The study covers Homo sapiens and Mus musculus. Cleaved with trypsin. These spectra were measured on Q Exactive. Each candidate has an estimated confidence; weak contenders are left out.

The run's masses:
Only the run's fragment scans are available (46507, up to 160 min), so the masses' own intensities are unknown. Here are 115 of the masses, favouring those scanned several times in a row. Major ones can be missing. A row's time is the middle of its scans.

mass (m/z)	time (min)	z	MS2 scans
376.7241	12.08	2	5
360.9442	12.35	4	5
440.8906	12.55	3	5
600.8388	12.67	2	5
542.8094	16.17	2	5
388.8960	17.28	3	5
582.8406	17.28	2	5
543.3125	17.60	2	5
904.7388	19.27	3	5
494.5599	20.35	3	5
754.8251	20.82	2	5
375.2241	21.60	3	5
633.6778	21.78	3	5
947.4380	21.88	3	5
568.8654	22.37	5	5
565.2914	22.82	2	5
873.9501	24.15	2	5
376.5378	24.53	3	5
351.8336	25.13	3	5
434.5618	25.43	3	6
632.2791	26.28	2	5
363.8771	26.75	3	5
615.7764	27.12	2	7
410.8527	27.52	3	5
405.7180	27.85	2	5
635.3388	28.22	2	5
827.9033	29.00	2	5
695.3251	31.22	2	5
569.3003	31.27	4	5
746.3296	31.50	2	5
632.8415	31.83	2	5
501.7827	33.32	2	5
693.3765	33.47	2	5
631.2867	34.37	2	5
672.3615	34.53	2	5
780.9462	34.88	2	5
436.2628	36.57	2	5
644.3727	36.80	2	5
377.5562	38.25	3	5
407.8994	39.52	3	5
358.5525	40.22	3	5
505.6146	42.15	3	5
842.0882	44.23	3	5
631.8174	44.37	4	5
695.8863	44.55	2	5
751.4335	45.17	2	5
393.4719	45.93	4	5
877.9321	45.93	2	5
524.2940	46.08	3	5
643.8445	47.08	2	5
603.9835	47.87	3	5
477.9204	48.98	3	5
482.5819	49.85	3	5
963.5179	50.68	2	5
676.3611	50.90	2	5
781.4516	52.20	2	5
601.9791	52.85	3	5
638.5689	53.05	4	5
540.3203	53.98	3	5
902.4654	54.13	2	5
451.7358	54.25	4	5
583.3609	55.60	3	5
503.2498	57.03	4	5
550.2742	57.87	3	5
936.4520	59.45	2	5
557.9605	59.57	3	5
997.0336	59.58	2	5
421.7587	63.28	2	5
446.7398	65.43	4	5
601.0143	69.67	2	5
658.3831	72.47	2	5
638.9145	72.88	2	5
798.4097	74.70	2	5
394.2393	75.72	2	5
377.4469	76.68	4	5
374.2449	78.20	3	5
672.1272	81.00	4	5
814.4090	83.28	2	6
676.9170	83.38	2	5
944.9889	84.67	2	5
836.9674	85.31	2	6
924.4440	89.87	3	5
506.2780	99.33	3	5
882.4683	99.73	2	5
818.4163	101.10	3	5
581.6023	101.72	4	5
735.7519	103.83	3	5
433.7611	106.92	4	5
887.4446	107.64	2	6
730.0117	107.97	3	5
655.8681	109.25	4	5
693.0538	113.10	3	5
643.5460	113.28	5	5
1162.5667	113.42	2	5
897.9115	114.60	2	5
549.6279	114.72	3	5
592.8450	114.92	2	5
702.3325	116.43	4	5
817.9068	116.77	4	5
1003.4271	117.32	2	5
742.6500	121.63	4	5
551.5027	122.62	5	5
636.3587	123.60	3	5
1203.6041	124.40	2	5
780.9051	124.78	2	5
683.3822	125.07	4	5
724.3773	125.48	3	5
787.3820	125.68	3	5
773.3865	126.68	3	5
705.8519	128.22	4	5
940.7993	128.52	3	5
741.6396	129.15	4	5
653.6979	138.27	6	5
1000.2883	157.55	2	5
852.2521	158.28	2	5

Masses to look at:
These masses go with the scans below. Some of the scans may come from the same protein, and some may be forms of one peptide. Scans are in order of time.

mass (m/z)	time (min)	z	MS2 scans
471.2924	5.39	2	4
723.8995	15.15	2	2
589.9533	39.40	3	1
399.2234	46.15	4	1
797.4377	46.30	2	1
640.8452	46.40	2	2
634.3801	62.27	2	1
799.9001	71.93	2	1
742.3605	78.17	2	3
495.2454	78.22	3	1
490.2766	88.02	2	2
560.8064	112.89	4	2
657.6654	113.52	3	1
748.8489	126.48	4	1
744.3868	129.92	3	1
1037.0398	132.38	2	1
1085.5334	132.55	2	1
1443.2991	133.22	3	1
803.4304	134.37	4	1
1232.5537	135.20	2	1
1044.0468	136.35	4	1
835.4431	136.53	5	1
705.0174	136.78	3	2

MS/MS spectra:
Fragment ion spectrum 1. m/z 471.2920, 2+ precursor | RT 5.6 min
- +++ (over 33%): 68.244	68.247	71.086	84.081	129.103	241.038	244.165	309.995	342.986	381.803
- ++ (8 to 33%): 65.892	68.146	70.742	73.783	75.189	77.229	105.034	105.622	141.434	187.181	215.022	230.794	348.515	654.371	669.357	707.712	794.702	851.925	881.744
Matched peaks: 244.165 y2 | 84.081 immonium K-NH3 | 129.103 y1-H2O
Leading candidate: KGVKAVDPK
Assignment confidence: toss-up, 40%
Next best: something else, toss-up, 60%
From: Serine hydroxymethyltransferase, mitochondrial (SHMT2, P34897), if the peptide is right

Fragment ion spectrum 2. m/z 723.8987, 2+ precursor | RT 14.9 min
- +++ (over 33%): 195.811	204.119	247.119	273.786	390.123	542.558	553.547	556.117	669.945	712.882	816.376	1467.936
Matched peaks: 816.376 b7
Leading candidate: AETQEEKTVKKR
Assignment confidence: toss-up, 60%
Next best: something else, toss-up, 40%
From: Zona pellucida-binding protein 2 (ZPBP2, Q6X784), if the peptide is right

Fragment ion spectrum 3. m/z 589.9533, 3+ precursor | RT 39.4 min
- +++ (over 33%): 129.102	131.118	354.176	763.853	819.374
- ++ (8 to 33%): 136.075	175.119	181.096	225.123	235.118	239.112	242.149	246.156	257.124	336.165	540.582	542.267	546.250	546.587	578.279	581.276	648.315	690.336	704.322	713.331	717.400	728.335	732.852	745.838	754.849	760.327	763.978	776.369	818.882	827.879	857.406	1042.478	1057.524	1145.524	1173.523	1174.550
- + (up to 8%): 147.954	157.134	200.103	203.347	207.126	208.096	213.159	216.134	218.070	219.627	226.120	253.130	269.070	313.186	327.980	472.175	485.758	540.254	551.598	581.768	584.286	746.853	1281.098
Matched peaks: 763.853 y13²⁺ | 819.374 y14-NH3²⁺ | 354.176 y3 | 242.149 b2 | 827.879 y14²⁺ | 336.165 y3-H2O | 754.849 y13-H2O²⁺ | 257.124 y2 | 818.882 y14-H2O²⁺ | 225.123 b2-NH3 | 542.267 y9²⁺ | 728.335 y12²⁺ | 239.112 y2-H2O | 313.186 b3
Leading candidate: IQAQEDREKGQMPHT
Assignment confidence: very likely, 90%
From: Mitochondrial import inner membrane translocase subunit TIM16 (PAM16, Q9Y3D7) (or a close relative)

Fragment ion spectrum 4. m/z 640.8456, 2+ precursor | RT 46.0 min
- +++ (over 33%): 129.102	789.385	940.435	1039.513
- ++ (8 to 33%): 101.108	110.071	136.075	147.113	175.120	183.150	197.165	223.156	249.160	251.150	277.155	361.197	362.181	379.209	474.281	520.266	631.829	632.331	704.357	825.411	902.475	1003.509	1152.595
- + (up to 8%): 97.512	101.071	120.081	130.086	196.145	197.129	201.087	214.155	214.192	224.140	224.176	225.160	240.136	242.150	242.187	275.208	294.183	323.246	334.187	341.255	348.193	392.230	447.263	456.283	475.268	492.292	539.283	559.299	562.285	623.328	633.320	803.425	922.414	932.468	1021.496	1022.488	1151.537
Matched peaks: 129.102 y1-H2O | 1039.513 y10 | 940.435 y9 | 632.331 precursor-NH3²⁺ | 825.411 y8 | 277.155 y2-NH3 | 1152.595 y11 | 520.266 y10²⁺ | 147.113 y1 | 101.108 a1 | 242.187 b2 | 120.081 immonium F | 539.283 y5 | 456.283 b4 | 341.255 b3 | 323.246 b3-H2O | 224.176 b2-H2O | 225.160 b2-NH3 | 214.192 a2 | 294.183 y2 | 1022.488 y10-NH3 | 1021.496 y10-H2O | 130.086 y1-NH3 | 101.071 immonium Q
Leading candidate: KIVN[Deamidated]SAQTGSFK
Assignment confidence: near certain, 99%
From: ATP synthase F(0) complex subunit g, mitochondrial (ATP5MG, O75964)

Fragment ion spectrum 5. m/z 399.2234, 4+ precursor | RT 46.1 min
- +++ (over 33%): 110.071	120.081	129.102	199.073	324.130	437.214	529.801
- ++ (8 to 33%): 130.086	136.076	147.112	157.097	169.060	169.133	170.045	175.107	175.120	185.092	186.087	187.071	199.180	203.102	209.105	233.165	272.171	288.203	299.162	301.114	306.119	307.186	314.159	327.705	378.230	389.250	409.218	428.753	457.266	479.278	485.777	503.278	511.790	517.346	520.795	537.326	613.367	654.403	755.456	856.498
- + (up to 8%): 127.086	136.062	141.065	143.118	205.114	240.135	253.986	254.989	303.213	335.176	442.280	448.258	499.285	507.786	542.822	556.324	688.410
Matched peaks: 437.214 b4 | 324.130 b3 | 529.801 y9²⁺ | 110.071 immonium H | 517.346 y4 | 175.120 y1 | 409.218 a4 | 187.071 internal AD | 479.278 y8²⁺ | 654.403 y5 | 327.705 y5²⁺ | 389.250 y3 | 428.753 y7²⁺ | 856.498 y7 | 306.119 b3-H2O | 209.105 b2 | 755.456 y6 | 185.092 internal TT-H2O | 175.107 internal TT-CO | 288.203 y2 | 378.230 y6²⁺ | 203.102 internal TT | 520.795 y9-H2O²⁺
Leading candidate: HADIVTTTTHKTLR
Assignment confidence: near certain, 99%
From: Serine hydroxymethyltransferase, mitochondrial (SHMT2, P34897)

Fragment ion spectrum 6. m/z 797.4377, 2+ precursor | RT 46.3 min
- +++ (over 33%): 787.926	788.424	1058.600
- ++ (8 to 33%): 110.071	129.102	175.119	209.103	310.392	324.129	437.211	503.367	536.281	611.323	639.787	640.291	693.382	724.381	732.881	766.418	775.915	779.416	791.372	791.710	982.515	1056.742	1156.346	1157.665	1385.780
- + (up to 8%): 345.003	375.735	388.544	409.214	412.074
Same neutral mass as scan 5, at another charge and at about the same time. Recurring here: scan 5's b2, b3, b4 and y1.
Matched peaks: 788.424 precursor-H2O²⁺ | 1058.600 y9 | 209.103 b2 | 1385.780 y12 | 110.071 immonium H | 1157.665 y10 | 324.129 b3 | 175.119 y1 | 437.211 b4 | 693.382 y12²⁺ | 536.281 b5
Leading candidate: HADIVTTTTHKTLR
Assignment confidence: very likely, 90%
From: Serine hydroxymethyltransferase, mitochondrial (SHMT2, P34897)

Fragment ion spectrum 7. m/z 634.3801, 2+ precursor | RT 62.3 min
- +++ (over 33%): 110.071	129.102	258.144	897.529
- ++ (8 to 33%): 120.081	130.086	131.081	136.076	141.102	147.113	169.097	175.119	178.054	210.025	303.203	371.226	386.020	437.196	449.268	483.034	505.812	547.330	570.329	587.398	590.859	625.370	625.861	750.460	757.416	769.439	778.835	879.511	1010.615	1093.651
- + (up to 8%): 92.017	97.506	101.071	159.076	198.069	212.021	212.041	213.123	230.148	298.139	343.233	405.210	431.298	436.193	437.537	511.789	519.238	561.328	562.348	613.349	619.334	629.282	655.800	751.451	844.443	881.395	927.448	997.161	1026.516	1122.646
Matched peaks: 897.529 y7 | 258.144 b3 | 129.102 y1-H2O | 750.460 y6 | 505.812 y8²⁺ | 1010.615 y8 | 130.086 y1-NH3 | 147.113 y1 | 136.076 immonium Y | 625.370 precursor-H2O²⁺ | 590.859 y10²⁺ | 625.861 precursor-NH3²⁺ | 449.268 y7²⁺ | 587.398 y5 | 303.203 y3 | 371.226 b4 | 120.081 immonium F | 343.233 a4 | 562.348 y9²⁺ | 431.298 y4 | 561.328 b10²⁺ | 230.148 a3 | 511.789 b9²⁺
Leading candidate: SGLIFYRKGVK
Assignment confidence: near certain, 99%
From: Serine hydroxymethyltransferase, mitochondrial (SHMT2, P34897)

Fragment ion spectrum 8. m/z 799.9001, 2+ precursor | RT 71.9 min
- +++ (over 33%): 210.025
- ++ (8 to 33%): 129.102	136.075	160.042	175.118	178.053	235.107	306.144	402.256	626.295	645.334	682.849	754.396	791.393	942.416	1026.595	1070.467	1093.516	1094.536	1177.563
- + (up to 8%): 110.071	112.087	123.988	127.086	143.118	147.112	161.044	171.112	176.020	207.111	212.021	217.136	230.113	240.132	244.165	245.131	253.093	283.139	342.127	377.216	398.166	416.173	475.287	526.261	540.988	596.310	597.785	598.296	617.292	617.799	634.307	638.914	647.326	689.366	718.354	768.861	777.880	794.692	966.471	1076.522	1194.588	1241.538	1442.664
Matched peaks: 306.144 b3 | 175.118 y1 | 402.256 y3 | 235.107 b2 | 791.393 precursor-NH3²⁺ | 682.849 y12²⁺ | 136.075 immonium Y | 1177.563 y10-NH3 | 1194.588 y10 | 207.111 a2 | 689.366 y6 | 1076.522 y9-NH3 | 112.087 immonium R-NH3 | 647.326 y11²⁺ | 617.292 b6-NH3
Leading candidate: YAAVTQFEATDARR
Assignment confidence: near certain, 99%
From: Puromycin-sensitive aminopeptidase (NPEPPS, P55786) (or a close relative)

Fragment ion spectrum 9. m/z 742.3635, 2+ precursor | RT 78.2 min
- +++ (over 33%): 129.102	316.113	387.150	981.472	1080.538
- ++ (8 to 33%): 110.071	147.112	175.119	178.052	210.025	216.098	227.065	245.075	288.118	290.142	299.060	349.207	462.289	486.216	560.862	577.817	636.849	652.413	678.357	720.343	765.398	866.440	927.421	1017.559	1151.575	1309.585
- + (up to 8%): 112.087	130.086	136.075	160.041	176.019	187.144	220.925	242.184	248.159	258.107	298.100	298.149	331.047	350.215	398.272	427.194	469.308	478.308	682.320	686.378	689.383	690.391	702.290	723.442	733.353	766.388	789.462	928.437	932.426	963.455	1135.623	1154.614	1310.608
Matched peaks: 175.119 y1 | 927.421 y7 | 290.142 y2 | 1309.585 b11 | 136.075 immonium Y | 298.149 b3-NH3 | 427.194 b4-NH3 | 733.353 precursor-H2O²⁺ | 112.087 immonium R-NH3
Leading candidate: TGREIPYTFEDR
Assignment confidence: very likely, 90%
From: Serine hydroxymethyltransferase, mitochondrial (SHMT2, P34897)

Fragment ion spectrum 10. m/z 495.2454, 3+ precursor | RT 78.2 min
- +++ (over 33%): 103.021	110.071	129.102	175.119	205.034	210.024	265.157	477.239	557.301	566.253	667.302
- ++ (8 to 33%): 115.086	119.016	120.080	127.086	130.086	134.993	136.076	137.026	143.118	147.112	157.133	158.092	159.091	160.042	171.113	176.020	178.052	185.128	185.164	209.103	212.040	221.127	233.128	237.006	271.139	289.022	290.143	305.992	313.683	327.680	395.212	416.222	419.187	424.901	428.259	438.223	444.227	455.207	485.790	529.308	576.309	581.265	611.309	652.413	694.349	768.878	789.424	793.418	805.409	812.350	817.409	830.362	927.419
The same neutral mass as scan 9, at another charge and at about the same time. Shared peaks include that scan's y1, y2 and y7.
Matched peaks: 557.301 b5 | 667.302 y5 | 175.119 y1 | 566.253 y4 | 327.680 b6²⁺ | 419.187 y3 | 120.080 immonium F | 290.143 y2 | 529.308 a5 | 789.424 a7 | 817.409 b7 | 136.076 immonium Y | 830.362 y6 | 812.350 y6-H2O | 927.419 y7 | 158.092 b3²⁺ | 455.207 y7-H2O²⁺
Leading candidate: TGREIPYTFEDR
Assignment confidence: near certain, 99%
From: Serine hydroxymethyltransferase, mitochondrial (SHMT2, P34897)

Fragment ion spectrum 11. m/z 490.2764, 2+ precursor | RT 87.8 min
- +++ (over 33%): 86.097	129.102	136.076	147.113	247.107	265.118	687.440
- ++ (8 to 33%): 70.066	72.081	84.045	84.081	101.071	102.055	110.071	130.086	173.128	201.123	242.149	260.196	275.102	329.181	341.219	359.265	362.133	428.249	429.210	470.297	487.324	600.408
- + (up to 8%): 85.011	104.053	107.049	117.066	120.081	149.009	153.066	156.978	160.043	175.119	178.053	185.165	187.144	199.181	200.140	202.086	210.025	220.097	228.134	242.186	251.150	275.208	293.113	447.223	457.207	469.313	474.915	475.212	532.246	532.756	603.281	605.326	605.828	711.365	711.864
Matched peaks: 86.097 immonium L/I | 136.076 immonium Y | 147.113 y1 | 265.118 a2 | 129.102 y1-H2O | 687.440 y6 | 260.196 y2 | 487.324 y4 | 130.086 y1-NH3 | 84.081 immonium K-NH3 | 173.128 internal SL-CO | 359.265 y3 | 329.181 internal SLQ | 470.297 y4-NH3 | 101.071 immonium Q | 102.055 a1 | 84.045 immonium E-H2O | 428.249 internal SLQV | 72.081 immonium V | 600.408 y5 | 362.133 b3-H2O | 201.123 internal SL | 275.102 b2-H2O | 341.219 internal LQV | 242.149 internal LQ | 469.313 y4-H2O | 228.134 internal QV | 200.140 internal QV-CO | 242.186 y2-H2O | 603.281 b5-H2O | 293.113 b2
Leading candidate: EYSLQVLK
Assignment confidence: near certain, 99%
From: Serine hydroxymethyltransferase, mitochondrial (SHMT2, P34897)

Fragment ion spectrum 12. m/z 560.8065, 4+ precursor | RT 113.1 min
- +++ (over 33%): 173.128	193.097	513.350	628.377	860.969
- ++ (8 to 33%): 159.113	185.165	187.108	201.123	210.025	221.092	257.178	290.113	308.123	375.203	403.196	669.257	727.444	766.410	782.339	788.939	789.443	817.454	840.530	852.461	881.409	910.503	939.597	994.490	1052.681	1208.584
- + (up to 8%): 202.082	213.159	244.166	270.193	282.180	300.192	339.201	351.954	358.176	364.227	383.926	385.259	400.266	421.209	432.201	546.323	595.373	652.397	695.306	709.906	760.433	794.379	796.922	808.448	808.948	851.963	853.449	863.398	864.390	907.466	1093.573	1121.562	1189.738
Matched peaks: 193.097 a2 | 513.350 y4 | 173.128 internal SL-CO | 860.969 y16²⁺ | 628.377 y5 | 201.123 internal SL | 221.092 b2 | 817.454 y15²⁺ | 840.530 y7 | 290.113 b3-H2O | 939.597 y8 | 308.123 b3 | 727.444 y6 | 185.165 internal LV-CO | 1052.681 y9 | 789.443 y14²⁺ 13C | 788.939 y14²⁺ | 910.503 y17²⁺ | 403.196 b4-H2O | 852.461 y16-NH3²⁺ | 187.108 internal VS | 159.113 internal VS-CO | 257.178 y4²⁺ | 652.397 y11²⁺ | 851.963 y16-H2O²⁺ | 808.948 y15-H2O²⁺ 13C | 213.159 internal LV | 300.192 internal SLV | 709.906 y12²⁺ | 244.166 y2 | 760.433 y13²⁺ | 400.266 y3 | 364.227 y6²⁺ | 808.448 y15-H2O²⁺ | 595.373 y10²⁺ | 202.082 internal SGG | 1189.738 y10 | 421.209 b4 | 270.193 internal LR | 282.180 internal SLV-H2O
Leading candidate: GYSLVSGGTDNHLVLVDLRPK
Assignment confidence: near certain, 99%
From: Serine hydroxymethyltransferase, mitochondrial (SHMT2, P34897)

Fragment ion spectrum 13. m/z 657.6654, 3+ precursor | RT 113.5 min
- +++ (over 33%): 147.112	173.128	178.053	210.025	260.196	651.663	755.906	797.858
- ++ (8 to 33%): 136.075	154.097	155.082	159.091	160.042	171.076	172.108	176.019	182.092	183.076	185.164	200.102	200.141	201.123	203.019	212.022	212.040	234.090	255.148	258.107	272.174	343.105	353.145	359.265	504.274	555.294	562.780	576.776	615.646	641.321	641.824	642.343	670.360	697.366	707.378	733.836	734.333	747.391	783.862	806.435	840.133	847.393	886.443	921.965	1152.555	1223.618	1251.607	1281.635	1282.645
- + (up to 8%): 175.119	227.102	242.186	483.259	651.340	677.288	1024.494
Compared with scan 11, the neutral mass is about 991.44 Da heavier. The peaks in common include scan 11's y1, y2 and y3.
Matched peaks: 755.906 y12²⁺ | 651.663 precursor-H2O³⁺ | 797.858 b13-H2O²⁺ | 173.128 internal SL-CO | 147.112 y1 | 260.196 y2 | 343.105 b3-NH3 | 886.443 y14²⁺ | 136.075 immonium Y | 806.435 y13²⁺ | 201.123 internal SL | 847.393 b14-H2O²⁺ | 172.108 a2 | 707.378 y11²⁺ | 734.333 b12-H2O²⁺ 13C | 200.102 b2 | 921.965 y15²⁺ | 182.092 b2-H2O | 359.265 y3 | 183.076 b2-NH3 | 733.836 b12-H2O²⁺ | 747.391 y12-NH3²⁺ | 677.288 b11-H2O²⁺ | 242.186 y2-H2O
Leading candidate: QAC[Carbamidomethyl]TPMFREYSLQVLK
Assignment confidence: near certain, 99%
From: Serine hydroxymethyltransferase, mitochondrial (SHMT2, P34897)

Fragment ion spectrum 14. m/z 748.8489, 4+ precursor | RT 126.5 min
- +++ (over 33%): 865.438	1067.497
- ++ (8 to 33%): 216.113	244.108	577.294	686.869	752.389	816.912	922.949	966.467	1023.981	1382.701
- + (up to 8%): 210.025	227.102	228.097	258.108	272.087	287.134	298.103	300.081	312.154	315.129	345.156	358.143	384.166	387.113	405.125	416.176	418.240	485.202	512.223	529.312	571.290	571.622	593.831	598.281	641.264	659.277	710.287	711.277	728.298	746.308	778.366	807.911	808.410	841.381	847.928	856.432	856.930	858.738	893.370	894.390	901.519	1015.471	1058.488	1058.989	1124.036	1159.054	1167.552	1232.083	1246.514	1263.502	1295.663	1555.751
Matched peaks: 865.438 y13²⁺ | 1067.497 y17²⁺ | 752.389 y11²⁺ | 577.294 y13³⁺ | 966.467 y15²⁺ | 244.108 b2 | 686.869 y10²⁺ | 1023.981 y16²⁺ | 216.113 a2 | 816.912 y12²⁺ | 922.949 y14²⁺ | 1167.552 y19²⁺ | 227.102 internal PE | 593.831 y9²⁺ | 287.134 internal TGQ | 1058.989 y17-NH3²⁺ | 856.930 y13-NH3²⁺ | 416.176 internal TGQE | 728.298 b7-H2O | 529.312 y8²⁺ | 1124.036 y18²⁺ | 345.156 b3 | 746.308 b7 | 405.125 internal SDSD | 841.381 b8-H2O | 1058.488 y17-H2O²⁺ | 1232.083 y20²⁺ | 258.108 internal QE | 1263.502 b12 | 808.410 y12-H2O²⁺ 13C | 384.166 b4-H2O | 1015.471 y16-NH3²⁺ | 807.911 y12-H2O²⁺ | 856.432 y13-H2O²⁺ | 659.277 b6 | 315.129 internal GQE | 641.264 b6-H2O | 512.223 b5-H2O | 358.143 internal PEM | 418.240 y3
Leading candidate: GWTGQESLSDSDPEMWELLQREKDR
Assignment confidence: near certain, 99%
From: Serine hydroxymethyltransferase, mitochondrial (SHMT2, P34897)

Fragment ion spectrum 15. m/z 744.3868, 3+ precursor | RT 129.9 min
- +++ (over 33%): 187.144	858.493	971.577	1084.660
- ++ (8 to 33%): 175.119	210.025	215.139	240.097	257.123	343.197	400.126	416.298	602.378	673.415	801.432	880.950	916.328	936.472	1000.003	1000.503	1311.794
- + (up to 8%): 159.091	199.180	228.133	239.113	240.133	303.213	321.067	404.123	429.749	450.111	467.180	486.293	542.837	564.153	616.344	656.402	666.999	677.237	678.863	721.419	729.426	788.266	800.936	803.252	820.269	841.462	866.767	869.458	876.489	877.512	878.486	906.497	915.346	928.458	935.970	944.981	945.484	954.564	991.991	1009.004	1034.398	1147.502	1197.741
Matched peaks: 187.144 a2 | 858.493 y7 | 971.577 y8 | 1084.660 y9 | 1000.503 y16-NH3²⁺ | 175.119 y1 | 215.139 b2 | 673.415 y5 | 602.378 y4 | 880.950 y14²⁺ | 936.472 y15-NH3²⁺ | 257.123 internal QQ | 1000.003 y16-H2O²⁺ | 416.298 y3 | 801.432 y13²⁺ 13C | 1311.794 y11 | 343.197 b3 | 800.936 y13²⁺ | 1009.004 y16²⁺ | 656.402 y11²⁺ | 404.123 internal C[Carbamidomethyl]EN | 945.484 y15²⁺ 13C | 542.837 y9²⁺ | 450.111 internal C[Carbamidomethyl]C[Carbamidomethyl]E | 841.462 y7-NH3 | 429.749 y7²⁺ | 1197.741 y10 | 303.213 y2 | 159.091 immonium W | 486.293 y8²⁺ | 228.133 internal NI | 935.970 y15-H2O²⁺ | 564.153 internal C[Carbamidomethyl]C[Carbamidomethyl]EN | 944.981 y15²⁺ | 1034.398 b8 | 321.067 internal C[Carbamidomethyl]C[Carbamidomethyl]
Leading candidate: TIQQC[Carbamidomethyl]C[Carbamidomethyl]ENILLNAAWLKR
Assignment confidence: near certain, 99%
From: Puromycin-sensitive aminopeptidase (NPEPPS, P55786)

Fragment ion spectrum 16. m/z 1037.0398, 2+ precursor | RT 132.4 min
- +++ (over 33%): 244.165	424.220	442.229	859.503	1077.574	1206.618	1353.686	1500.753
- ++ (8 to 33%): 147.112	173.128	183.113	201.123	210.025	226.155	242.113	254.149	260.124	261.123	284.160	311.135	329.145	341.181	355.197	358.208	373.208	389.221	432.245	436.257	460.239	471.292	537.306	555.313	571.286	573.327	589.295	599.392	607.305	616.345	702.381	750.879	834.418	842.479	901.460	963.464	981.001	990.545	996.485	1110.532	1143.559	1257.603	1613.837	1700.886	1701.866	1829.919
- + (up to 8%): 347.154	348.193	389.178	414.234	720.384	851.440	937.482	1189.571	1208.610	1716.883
Matched peaks: 1500.753 y12 | 859.503 y7 | 1353.686 y11 | 442.229 b5-H2O | 244.165 y2 | 1077.574 y9 | 1206.618 y10 | 616.345 internal PYKLN | 358.208 y3 | 389.221 internal PYK | 460.239 b5 | 555.313 b6-H2O | 201.123 b2 | 990.545 y8 | 254.149 b3-H2O | 1829.919 b16 | 242.113 internal SAT-H2O | 1613.837 y13 | 373.208 b4 | 355.197 b4-H2O | 471.292 y4 | 599.392 y5 | 260.124 internal SAT | 341.181 y3-NH3 | 183.113 b2-H2O | 226.155 y2-H2O | 261.123 internal PY | 173.128 a2 | 432.245 a5 | 842.479 y7-NH3 | 702.381 b7-H2O | 750.879 y12²⁺ | 573.327 b6 | 901.460 y15²⁺ | 147.112 y1 | 348.193 internal SIF | 347.154 internal SATS
Leading candidate: ISATSIFFESMPYKLNPK
Assignment confidence: near certain, 99%
From: Serine hydroxymethyltransferase, mitochondrial (SHMT2, P34897)

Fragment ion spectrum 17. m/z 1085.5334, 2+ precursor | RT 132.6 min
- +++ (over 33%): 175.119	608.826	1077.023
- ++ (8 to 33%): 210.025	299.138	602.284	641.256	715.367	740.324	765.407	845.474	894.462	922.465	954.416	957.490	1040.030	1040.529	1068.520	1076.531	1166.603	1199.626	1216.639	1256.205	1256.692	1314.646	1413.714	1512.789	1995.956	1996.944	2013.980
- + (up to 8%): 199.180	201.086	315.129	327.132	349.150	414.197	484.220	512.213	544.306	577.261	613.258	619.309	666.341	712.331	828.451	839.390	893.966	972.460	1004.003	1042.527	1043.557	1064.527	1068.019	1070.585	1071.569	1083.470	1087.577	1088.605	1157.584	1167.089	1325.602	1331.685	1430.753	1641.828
Matched peaks: 608.826 y9²⁺ | 1077.023 precursor-NH3²⁺ | 175.119 y1 | 1216.639 y9 | 1413.714 y11-NH3 | 765.407 y12²⁺ | 1314.646 y10-NH3 | 954.416 b9 | 922.465 y16²⁺ | 845.474 y6 | 299.138 a2 | 1076.531 precursor-H2O²⁺ | 1996.944 b17 13C | 602.284 y4-NH3 | 957.490 y7-NH3 | 641.256 b6 | 740.324 b7 | 1995.956 b17 | 715.367 y5-NH3 | 1199.626 y9-NH3 | 1512.789 y12-NH3 | 894.462 y15²⁺ 13C | 666.341 y10²⁺ | 1070.585 y8-NH3 | 315.129 internal GGAE | 828.451 y6-NH3 | 1331.685 y10 | 839.390 b8 | 349.150 internal YGGA | 1430.753 y11 | 712.331 a7 | 1641.828 y13-NH3 | 1004.003 y17²⁺ | 619.309 y4 | 327.132 b2 | 893.966 y15²⁺ | 484.220 a5 | 1083.470 b10 | 1325.602 b12 | 201.086 internal AE | 512.213 b5 | 613.258 a6
Leading candidate: YYGGAEVVDEIELLC[Carbamidomethyl]QRR
Assignment confidence: near certain, 99%
From: Serine hydroxymethyltransferase, mitochondrial (SHMT2, P34897)

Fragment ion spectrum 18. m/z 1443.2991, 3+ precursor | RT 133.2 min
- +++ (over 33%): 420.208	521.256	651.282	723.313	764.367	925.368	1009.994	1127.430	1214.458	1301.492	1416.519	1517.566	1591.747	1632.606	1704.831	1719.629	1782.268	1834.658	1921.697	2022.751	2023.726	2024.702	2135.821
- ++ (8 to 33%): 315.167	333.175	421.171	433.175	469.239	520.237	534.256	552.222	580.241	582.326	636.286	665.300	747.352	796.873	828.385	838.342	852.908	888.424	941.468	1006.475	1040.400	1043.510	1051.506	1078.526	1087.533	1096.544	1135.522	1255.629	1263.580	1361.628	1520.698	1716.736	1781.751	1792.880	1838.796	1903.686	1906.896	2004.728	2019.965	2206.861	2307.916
Matched peaks: nothing assigned
Leading candidate: none found

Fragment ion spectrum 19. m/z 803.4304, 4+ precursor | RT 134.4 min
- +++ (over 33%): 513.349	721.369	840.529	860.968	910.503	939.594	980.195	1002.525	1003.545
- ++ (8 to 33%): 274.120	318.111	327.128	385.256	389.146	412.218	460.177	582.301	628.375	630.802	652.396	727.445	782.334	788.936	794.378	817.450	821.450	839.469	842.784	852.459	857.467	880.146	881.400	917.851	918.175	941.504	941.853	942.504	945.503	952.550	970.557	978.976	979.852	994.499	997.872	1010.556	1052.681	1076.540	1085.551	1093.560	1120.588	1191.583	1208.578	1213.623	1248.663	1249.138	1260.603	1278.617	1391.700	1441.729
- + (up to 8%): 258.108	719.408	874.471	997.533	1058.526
Against scan 12, this peptide measures about 970.50 Da heavier. The peaks in common include that scan's y7, y8, y9, y11²⁺, y14²⁺, y15²⁺, y16²⁺ and y17²⁺. Moved by the same mass: that scan's b2 to 1191.583 (b11 here), b3 to 1278.617 (b12 here), b4 to 1391.700 (b13 here).
Matched peaks: 860.968 y16²⁺ | 513.349 y4 | 1003.545 y28³⁺ | 939.594 y8 | 840.529 y7 | 910.503 y17²⁺ | 817.450 y15²⁺ | 1391.700 b13 | 1052.681 y9 | 1278.617 b12 | 628.375 y5 | 727.445 y6 | 880.146 y24³⁺ | 979.852 y27³⁺ | 941.504 y26³⁺ | 1260.603 b12-H2O | 389.146 b4 | 1010.556 y19²⁺ | 630.802 b12-H2O²⁺ | 1191.583 b11 | 917.851 y25³⁺ | 788.936 y14²⁺ | 852.459 y16-NH3²⁺ | 652.396 y11²⁺ | 460.177 b5 | 1120.588 y21²⁺ | 274.120 b3 | 318.111 internal MAD | 258.108 internal ADA
Leading candidate: AMADALLERGYSLVSGGTDNHLVLVDLRPK
Assignment confidence: near certain, 99%
From: Serine hydroxymethyltransferase, mitochondrial (SHMT2, P34897)

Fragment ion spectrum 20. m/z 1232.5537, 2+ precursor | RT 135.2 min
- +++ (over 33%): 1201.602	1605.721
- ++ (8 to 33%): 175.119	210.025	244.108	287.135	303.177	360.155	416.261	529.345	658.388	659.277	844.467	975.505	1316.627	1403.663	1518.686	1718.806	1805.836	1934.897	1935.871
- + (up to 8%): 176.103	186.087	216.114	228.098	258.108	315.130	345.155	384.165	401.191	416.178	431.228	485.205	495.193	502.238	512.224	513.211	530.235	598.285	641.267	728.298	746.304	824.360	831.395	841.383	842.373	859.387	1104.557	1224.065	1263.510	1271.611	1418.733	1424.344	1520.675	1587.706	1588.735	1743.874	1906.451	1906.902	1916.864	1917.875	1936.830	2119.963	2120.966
Compared with scan 14, the neutral mass is about 528.27 Da lighter. Shared peaks include that scan's b2, b3, b6, b7 and b12.
Matched peaks: 1201.602 y9 | 1605.721 y13 | 1805.836 y15 | 1403.663 y11 | 844.467 y6 | 1518.686 y12 | 1718.806 y14 | 529.345 y4 | 658.388 y5 | 416.261 y3 | 303.177 y2 | 175.119 y1 | 1316.627 y10 | 975.505 y7 | 244.108 b2 | 287.135 internal TGQ | 659.277 b6 | 345.155 b3 | 416.178 internal TGQE | 841.383 b8-H2O | 258.108 internal QE | 513.211 b5-NH3 | 641.267 b6-H2O | 186.087 internal GQ | 384.165 b4-H2O | 530.235 b5 | 2120.966 y18 13C | 512.224 b5-H2O | 315.130 internal GQE | 728.298 b7-H2O | 1917.875 y16-H2O 13C | 859.387 b8 | 216.114 a2 | 1587.706 y13-H2O | 1263.510 b12 | 842.373 b8-NH3 | 746.304 b7 | 1104.557 y8 | 1916.864 y16-H2O | 2119.963 y18 | 502.238 a5 | 831.395 a8
Leading candidate: GWTGQESLSDSDPEMWELLQR
Assignment confidence: near certain, 99%
From: Serine hydroxymethyltransferase, mitochondrial (SHMT2, P34897)

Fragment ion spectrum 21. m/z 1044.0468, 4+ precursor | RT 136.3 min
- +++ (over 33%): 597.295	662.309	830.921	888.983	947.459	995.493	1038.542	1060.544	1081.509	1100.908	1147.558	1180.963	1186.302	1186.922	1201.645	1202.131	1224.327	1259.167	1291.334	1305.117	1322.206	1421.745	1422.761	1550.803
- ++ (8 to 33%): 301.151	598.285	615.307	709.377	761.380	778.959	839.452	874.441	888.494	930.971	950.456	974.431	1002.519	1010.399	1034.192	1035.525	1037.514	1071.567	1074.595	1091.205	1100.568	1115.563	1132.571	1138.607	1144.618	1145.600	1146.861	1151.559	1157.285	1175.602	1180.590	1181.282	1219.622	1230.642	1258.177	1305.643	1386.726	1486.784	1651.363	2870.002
Matched peaks: 1100.908 y28³⁺ 13C | 1186.302 y31³⁺ | 1038.542 y17²⁺ | 1201.645 y20²⁺ | 1060.544 y8-H2O | 830.921 y13²⁺ | 1322.206 y22²⁺ | 1421.745 y24²⁺ | 597.295 b7-H2O | 301.151 b4 | 1157.285 y30³⁺ | 615.307 b7 | 1258.177 y21²⁺ | 598.285 b7-NH3 | 874.441 y14²⁺ | 1100.568 y28³⁺ | 950.456 y7 | 1071.567 y27³⁺ | 930.971 y15²⁺
Leading candidate: SAAASNLSGLSLQEAQQILNVSKLSPEEVQKNYEHLFK via the M+2 peak
Assignment confidence: long shot, 30%
Next best: SAAASNLSGLSLQEAQ[Deamidated]QILNVSKLSPEEVQKNYEHLFK via the M+1 peak, long shot, 30%; SAAASNLSGLSLQ[Deamidated]EAQQILNVSKLSPEEVQKNYEHLFK via the M+1 peak, long shot, 15%; SAAASNLSGLSLQEAQQILN[Deamidated]VSKLSPEEVQKNYEHLFK via the M+1 peak, long shot, 5%; something else, long shot, 20%
Either deamidation, or the instrument picked a heavier isotope.
From: Mitochondrial import inner membrane translocase subunit TIM16 (PAM16, Q9Y3D7) (or a close relative)

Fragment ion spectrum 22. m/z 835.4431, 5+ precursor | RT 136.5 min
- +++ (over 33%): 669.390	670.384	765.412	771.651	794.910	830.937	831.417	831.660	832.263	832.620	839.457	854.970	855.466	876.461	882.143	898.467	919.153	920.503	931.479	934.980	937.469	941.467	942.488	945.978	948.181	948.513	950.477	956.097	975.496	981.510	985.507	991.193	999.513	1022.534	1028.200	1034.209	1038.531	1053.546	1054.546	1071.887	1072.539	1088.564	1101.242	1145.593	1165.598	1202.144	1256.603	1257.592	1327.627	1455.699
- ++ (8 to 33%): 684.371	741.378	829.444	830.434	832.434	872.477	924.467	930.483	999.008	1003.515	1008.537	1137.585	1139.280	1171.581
Matched peaks: 948.513 y24³⁺ | 1088.564 y18²⁺ | 1202.144 y20²⁺ | 1034.209 y26³⁺ | 941.467 b11-H2O | 839.457 y21³⁺ | 882.143 y22³⁺ | 831.417 y13²⁺ | 1054.546 b12-H2O | 1071.887 y27³⁺ | 1145.593 y19²⁺ | 931.479 y15²⁺ | 950.477 y7
Leading candidate: SAAASNLSGLSLQEAQQILNVSKLSPEEVQ[Deamidated]KNYEHLFK via the M+1 peak
Assignment confidence: toss-up, 40%
Next best: SAAASNLSGLSLQEAQQILNVSKLSPEEVQKN[Deamidated]YEHLFK via the M+1 peak, long shot, 15%; SAAASNLSGLSLQEAQQILNVSKLSPEEVQKNYEHLFK via the M+2 peak, long shot, 10%; something else, long shot, 35%
Either deamidation, or the instrument picked a heavier isotope.
From: Mitochondrial import inner membrane translocase subunit TIM16 (PAM16, Q9Y3D7) (or a close relative), if the peptide is right

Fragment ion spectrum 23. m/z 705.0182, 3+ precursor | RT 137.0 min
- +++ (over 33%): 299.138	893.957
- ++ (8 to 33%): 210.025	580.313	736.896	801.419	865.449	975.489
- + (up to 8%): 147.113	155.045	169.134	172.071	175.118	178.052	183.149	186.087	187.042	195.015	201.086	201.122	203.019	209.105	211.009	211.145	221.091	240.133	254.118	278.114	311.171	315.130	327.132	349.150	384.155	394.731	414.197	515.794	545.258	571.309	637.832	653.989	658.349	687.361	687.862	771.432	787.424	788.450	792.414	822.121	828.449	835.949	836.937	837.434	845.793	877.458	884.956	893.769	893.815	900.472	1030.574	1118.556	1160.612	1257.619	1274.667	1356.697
Compared with scan 17, this peptide measures about 57.02 Da lighter. Recurring here: scan 17's b2 and y1. Shifted by that mass, divided by the ion's charge: that scan's y6 to 788.450, y9²⁺ to 580.313, y10 to 1274.667, y10²⁺ to 637.832, y12²⁺ to 736.896.
Matched peaks: 893.957 y16²⁺ | 299.138 a2 | 975.489 y17²⁺ | 580.313 y9²⁺ | 865.449 y15²⁺ | 736.896 y12²⁺ | 801.419 y13²⁺ | 837.434 y14²⁺ 13C | 687.862 y11²⁺ 13C | 175.118 y1 | 836.937 y14²⁺ | 687.361 y11²⁺ | 327.132 b2 | 637.832 y10²⁺ | 792.414 y13-H2O²⁺ | 900.472 y7-NH3 | 884.956 y16-H2O²⁺ | 1356.697 y11-NH3 | 1257.619 y10-NH3 | 315.130 internal GGAE | 278.114 internal YGG | 515.794 y8²⁺ | 658.349 y5-NH3 | 221.091 internal YG | 186.087 internal GGA | 545.258 y4-NH3 | 1274.667 y10 | 384.155 b3 | 788.450 y6 | 349.150 internal YGGA | 201.086 internal AE | 1030.574 y8 | 571.309 y9-H2O²⁺ | 771.432 y6-NH3 | 394.731 y6²⁺
Leading candidate: YYGGAEVVDEIELLCQRR
Assignment confidence: near certain, 99%
From: Serine hydroxymethyltransferase, mitochondrial (SHMT2, P34897)

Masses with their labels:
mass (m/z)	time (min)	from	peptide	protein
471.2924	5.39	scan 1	KGVKAVDPK (only a guess)	SHMT2, if the peptide is right
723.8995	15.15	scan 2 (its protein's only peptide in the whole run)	AETQEEKTVKKR (uncertain)	ZPBP2, if the peptide is right (rests on one peptide)
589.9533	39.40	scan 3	IQAQEDREKGQMPHT	PAM16 (or a close relative)
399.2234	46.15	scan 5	HADIVTTTTHKTLR	SHMT2
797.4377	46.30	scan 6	HADIVTTTTHKTLR	SHMT2
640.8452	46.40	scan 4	KIVN[Deamidated]SAQTGSFK	ATP5MG
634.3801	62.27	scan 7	SGLIFYRKGVK	SHMT2
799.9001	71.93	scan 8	YAAVTQFEATDARR	NPEPPS (or a close relative)
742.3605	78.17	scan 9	TGREIPYTFEDR	SHMT2
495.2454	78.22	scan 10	TGREIPYTFEDR	SHMT2
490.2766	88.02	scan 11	EYSLQVLK	SHMT2
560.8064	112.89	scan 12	GYSLVSGGTDNHLVLVDLRPK	SHMT2
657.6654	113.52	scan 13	QAC[Carbamidomethyl]TPMFREYSLQVLK	SHMT2
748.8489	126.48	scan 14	GWTGQESLSDSDPEMWELLQREKDR	SHMT2
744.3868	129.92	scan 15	TIQQC[Carbamidomethyl]C[Carbamidomethyl]ENILLNAAWLKR	NPEPPS
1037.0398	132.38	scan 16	ISATSIFFESMPYKLNPK	SHMT2
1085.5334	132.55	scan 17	YYGGAEVVDEIELLC[Carbamidomethyl]QRR	SHMT2
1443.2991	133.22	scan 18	no label	-
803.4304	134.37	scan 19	AMADALLERGYSLVSGGTDNHLVLVDLRPK	SHMT2
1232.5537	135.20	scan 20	GWTGQESLSDSDPEMWELLQR	SHMT2
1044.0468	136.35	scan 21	SAAASNLSGLSLQEAQQILNVSKLSPEEVQKNYEHLFK via the M+2 peak (uncertain)	PAM16 (or a close relative)
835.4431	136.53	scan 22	SAAASNLSGLSLQEAQQILNVSKLSPEEVQ[Deamidated]KNYEHLFK via the M+1 peak (only a guess)	PAM16 (or a close relative), if the peptide is right
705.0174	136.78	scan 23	YYGGAEVVDEIELLCQRR	SHMT2

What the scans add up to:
- Scans 3 and 21: 2 peptides of Mitochondrial import inner membrane translocase subunit TIM16 (PAM16, Q9Y3D7). These scans cover residues 45-82 and 111-125 of its 125 residues. Each could also come from a close relative. Scan 22 may belong here too.
- Scans 5, 6, 7, 9, 10, 11, 12, 13, 14, 16, 17, 19, 20 and 23: 11 peptides of Serine hydroxymethyltransferase, mitochondrial (SHMT2, P34897). These scans cover residues 42-66, 105-122, 183-200, 270-283, 287-297, 303-314, 341-356 and 360-389 of its 504 residues. Scan 1 may belong here too.
- Scans 8 and 15: 2 peptides of Puromycin-sensitive aminopeptidase (NPEPPS, P55786). These scans cover residues 173-186 and 883-900 of its 919 residues. 1 of the peptides could also come from a close relative.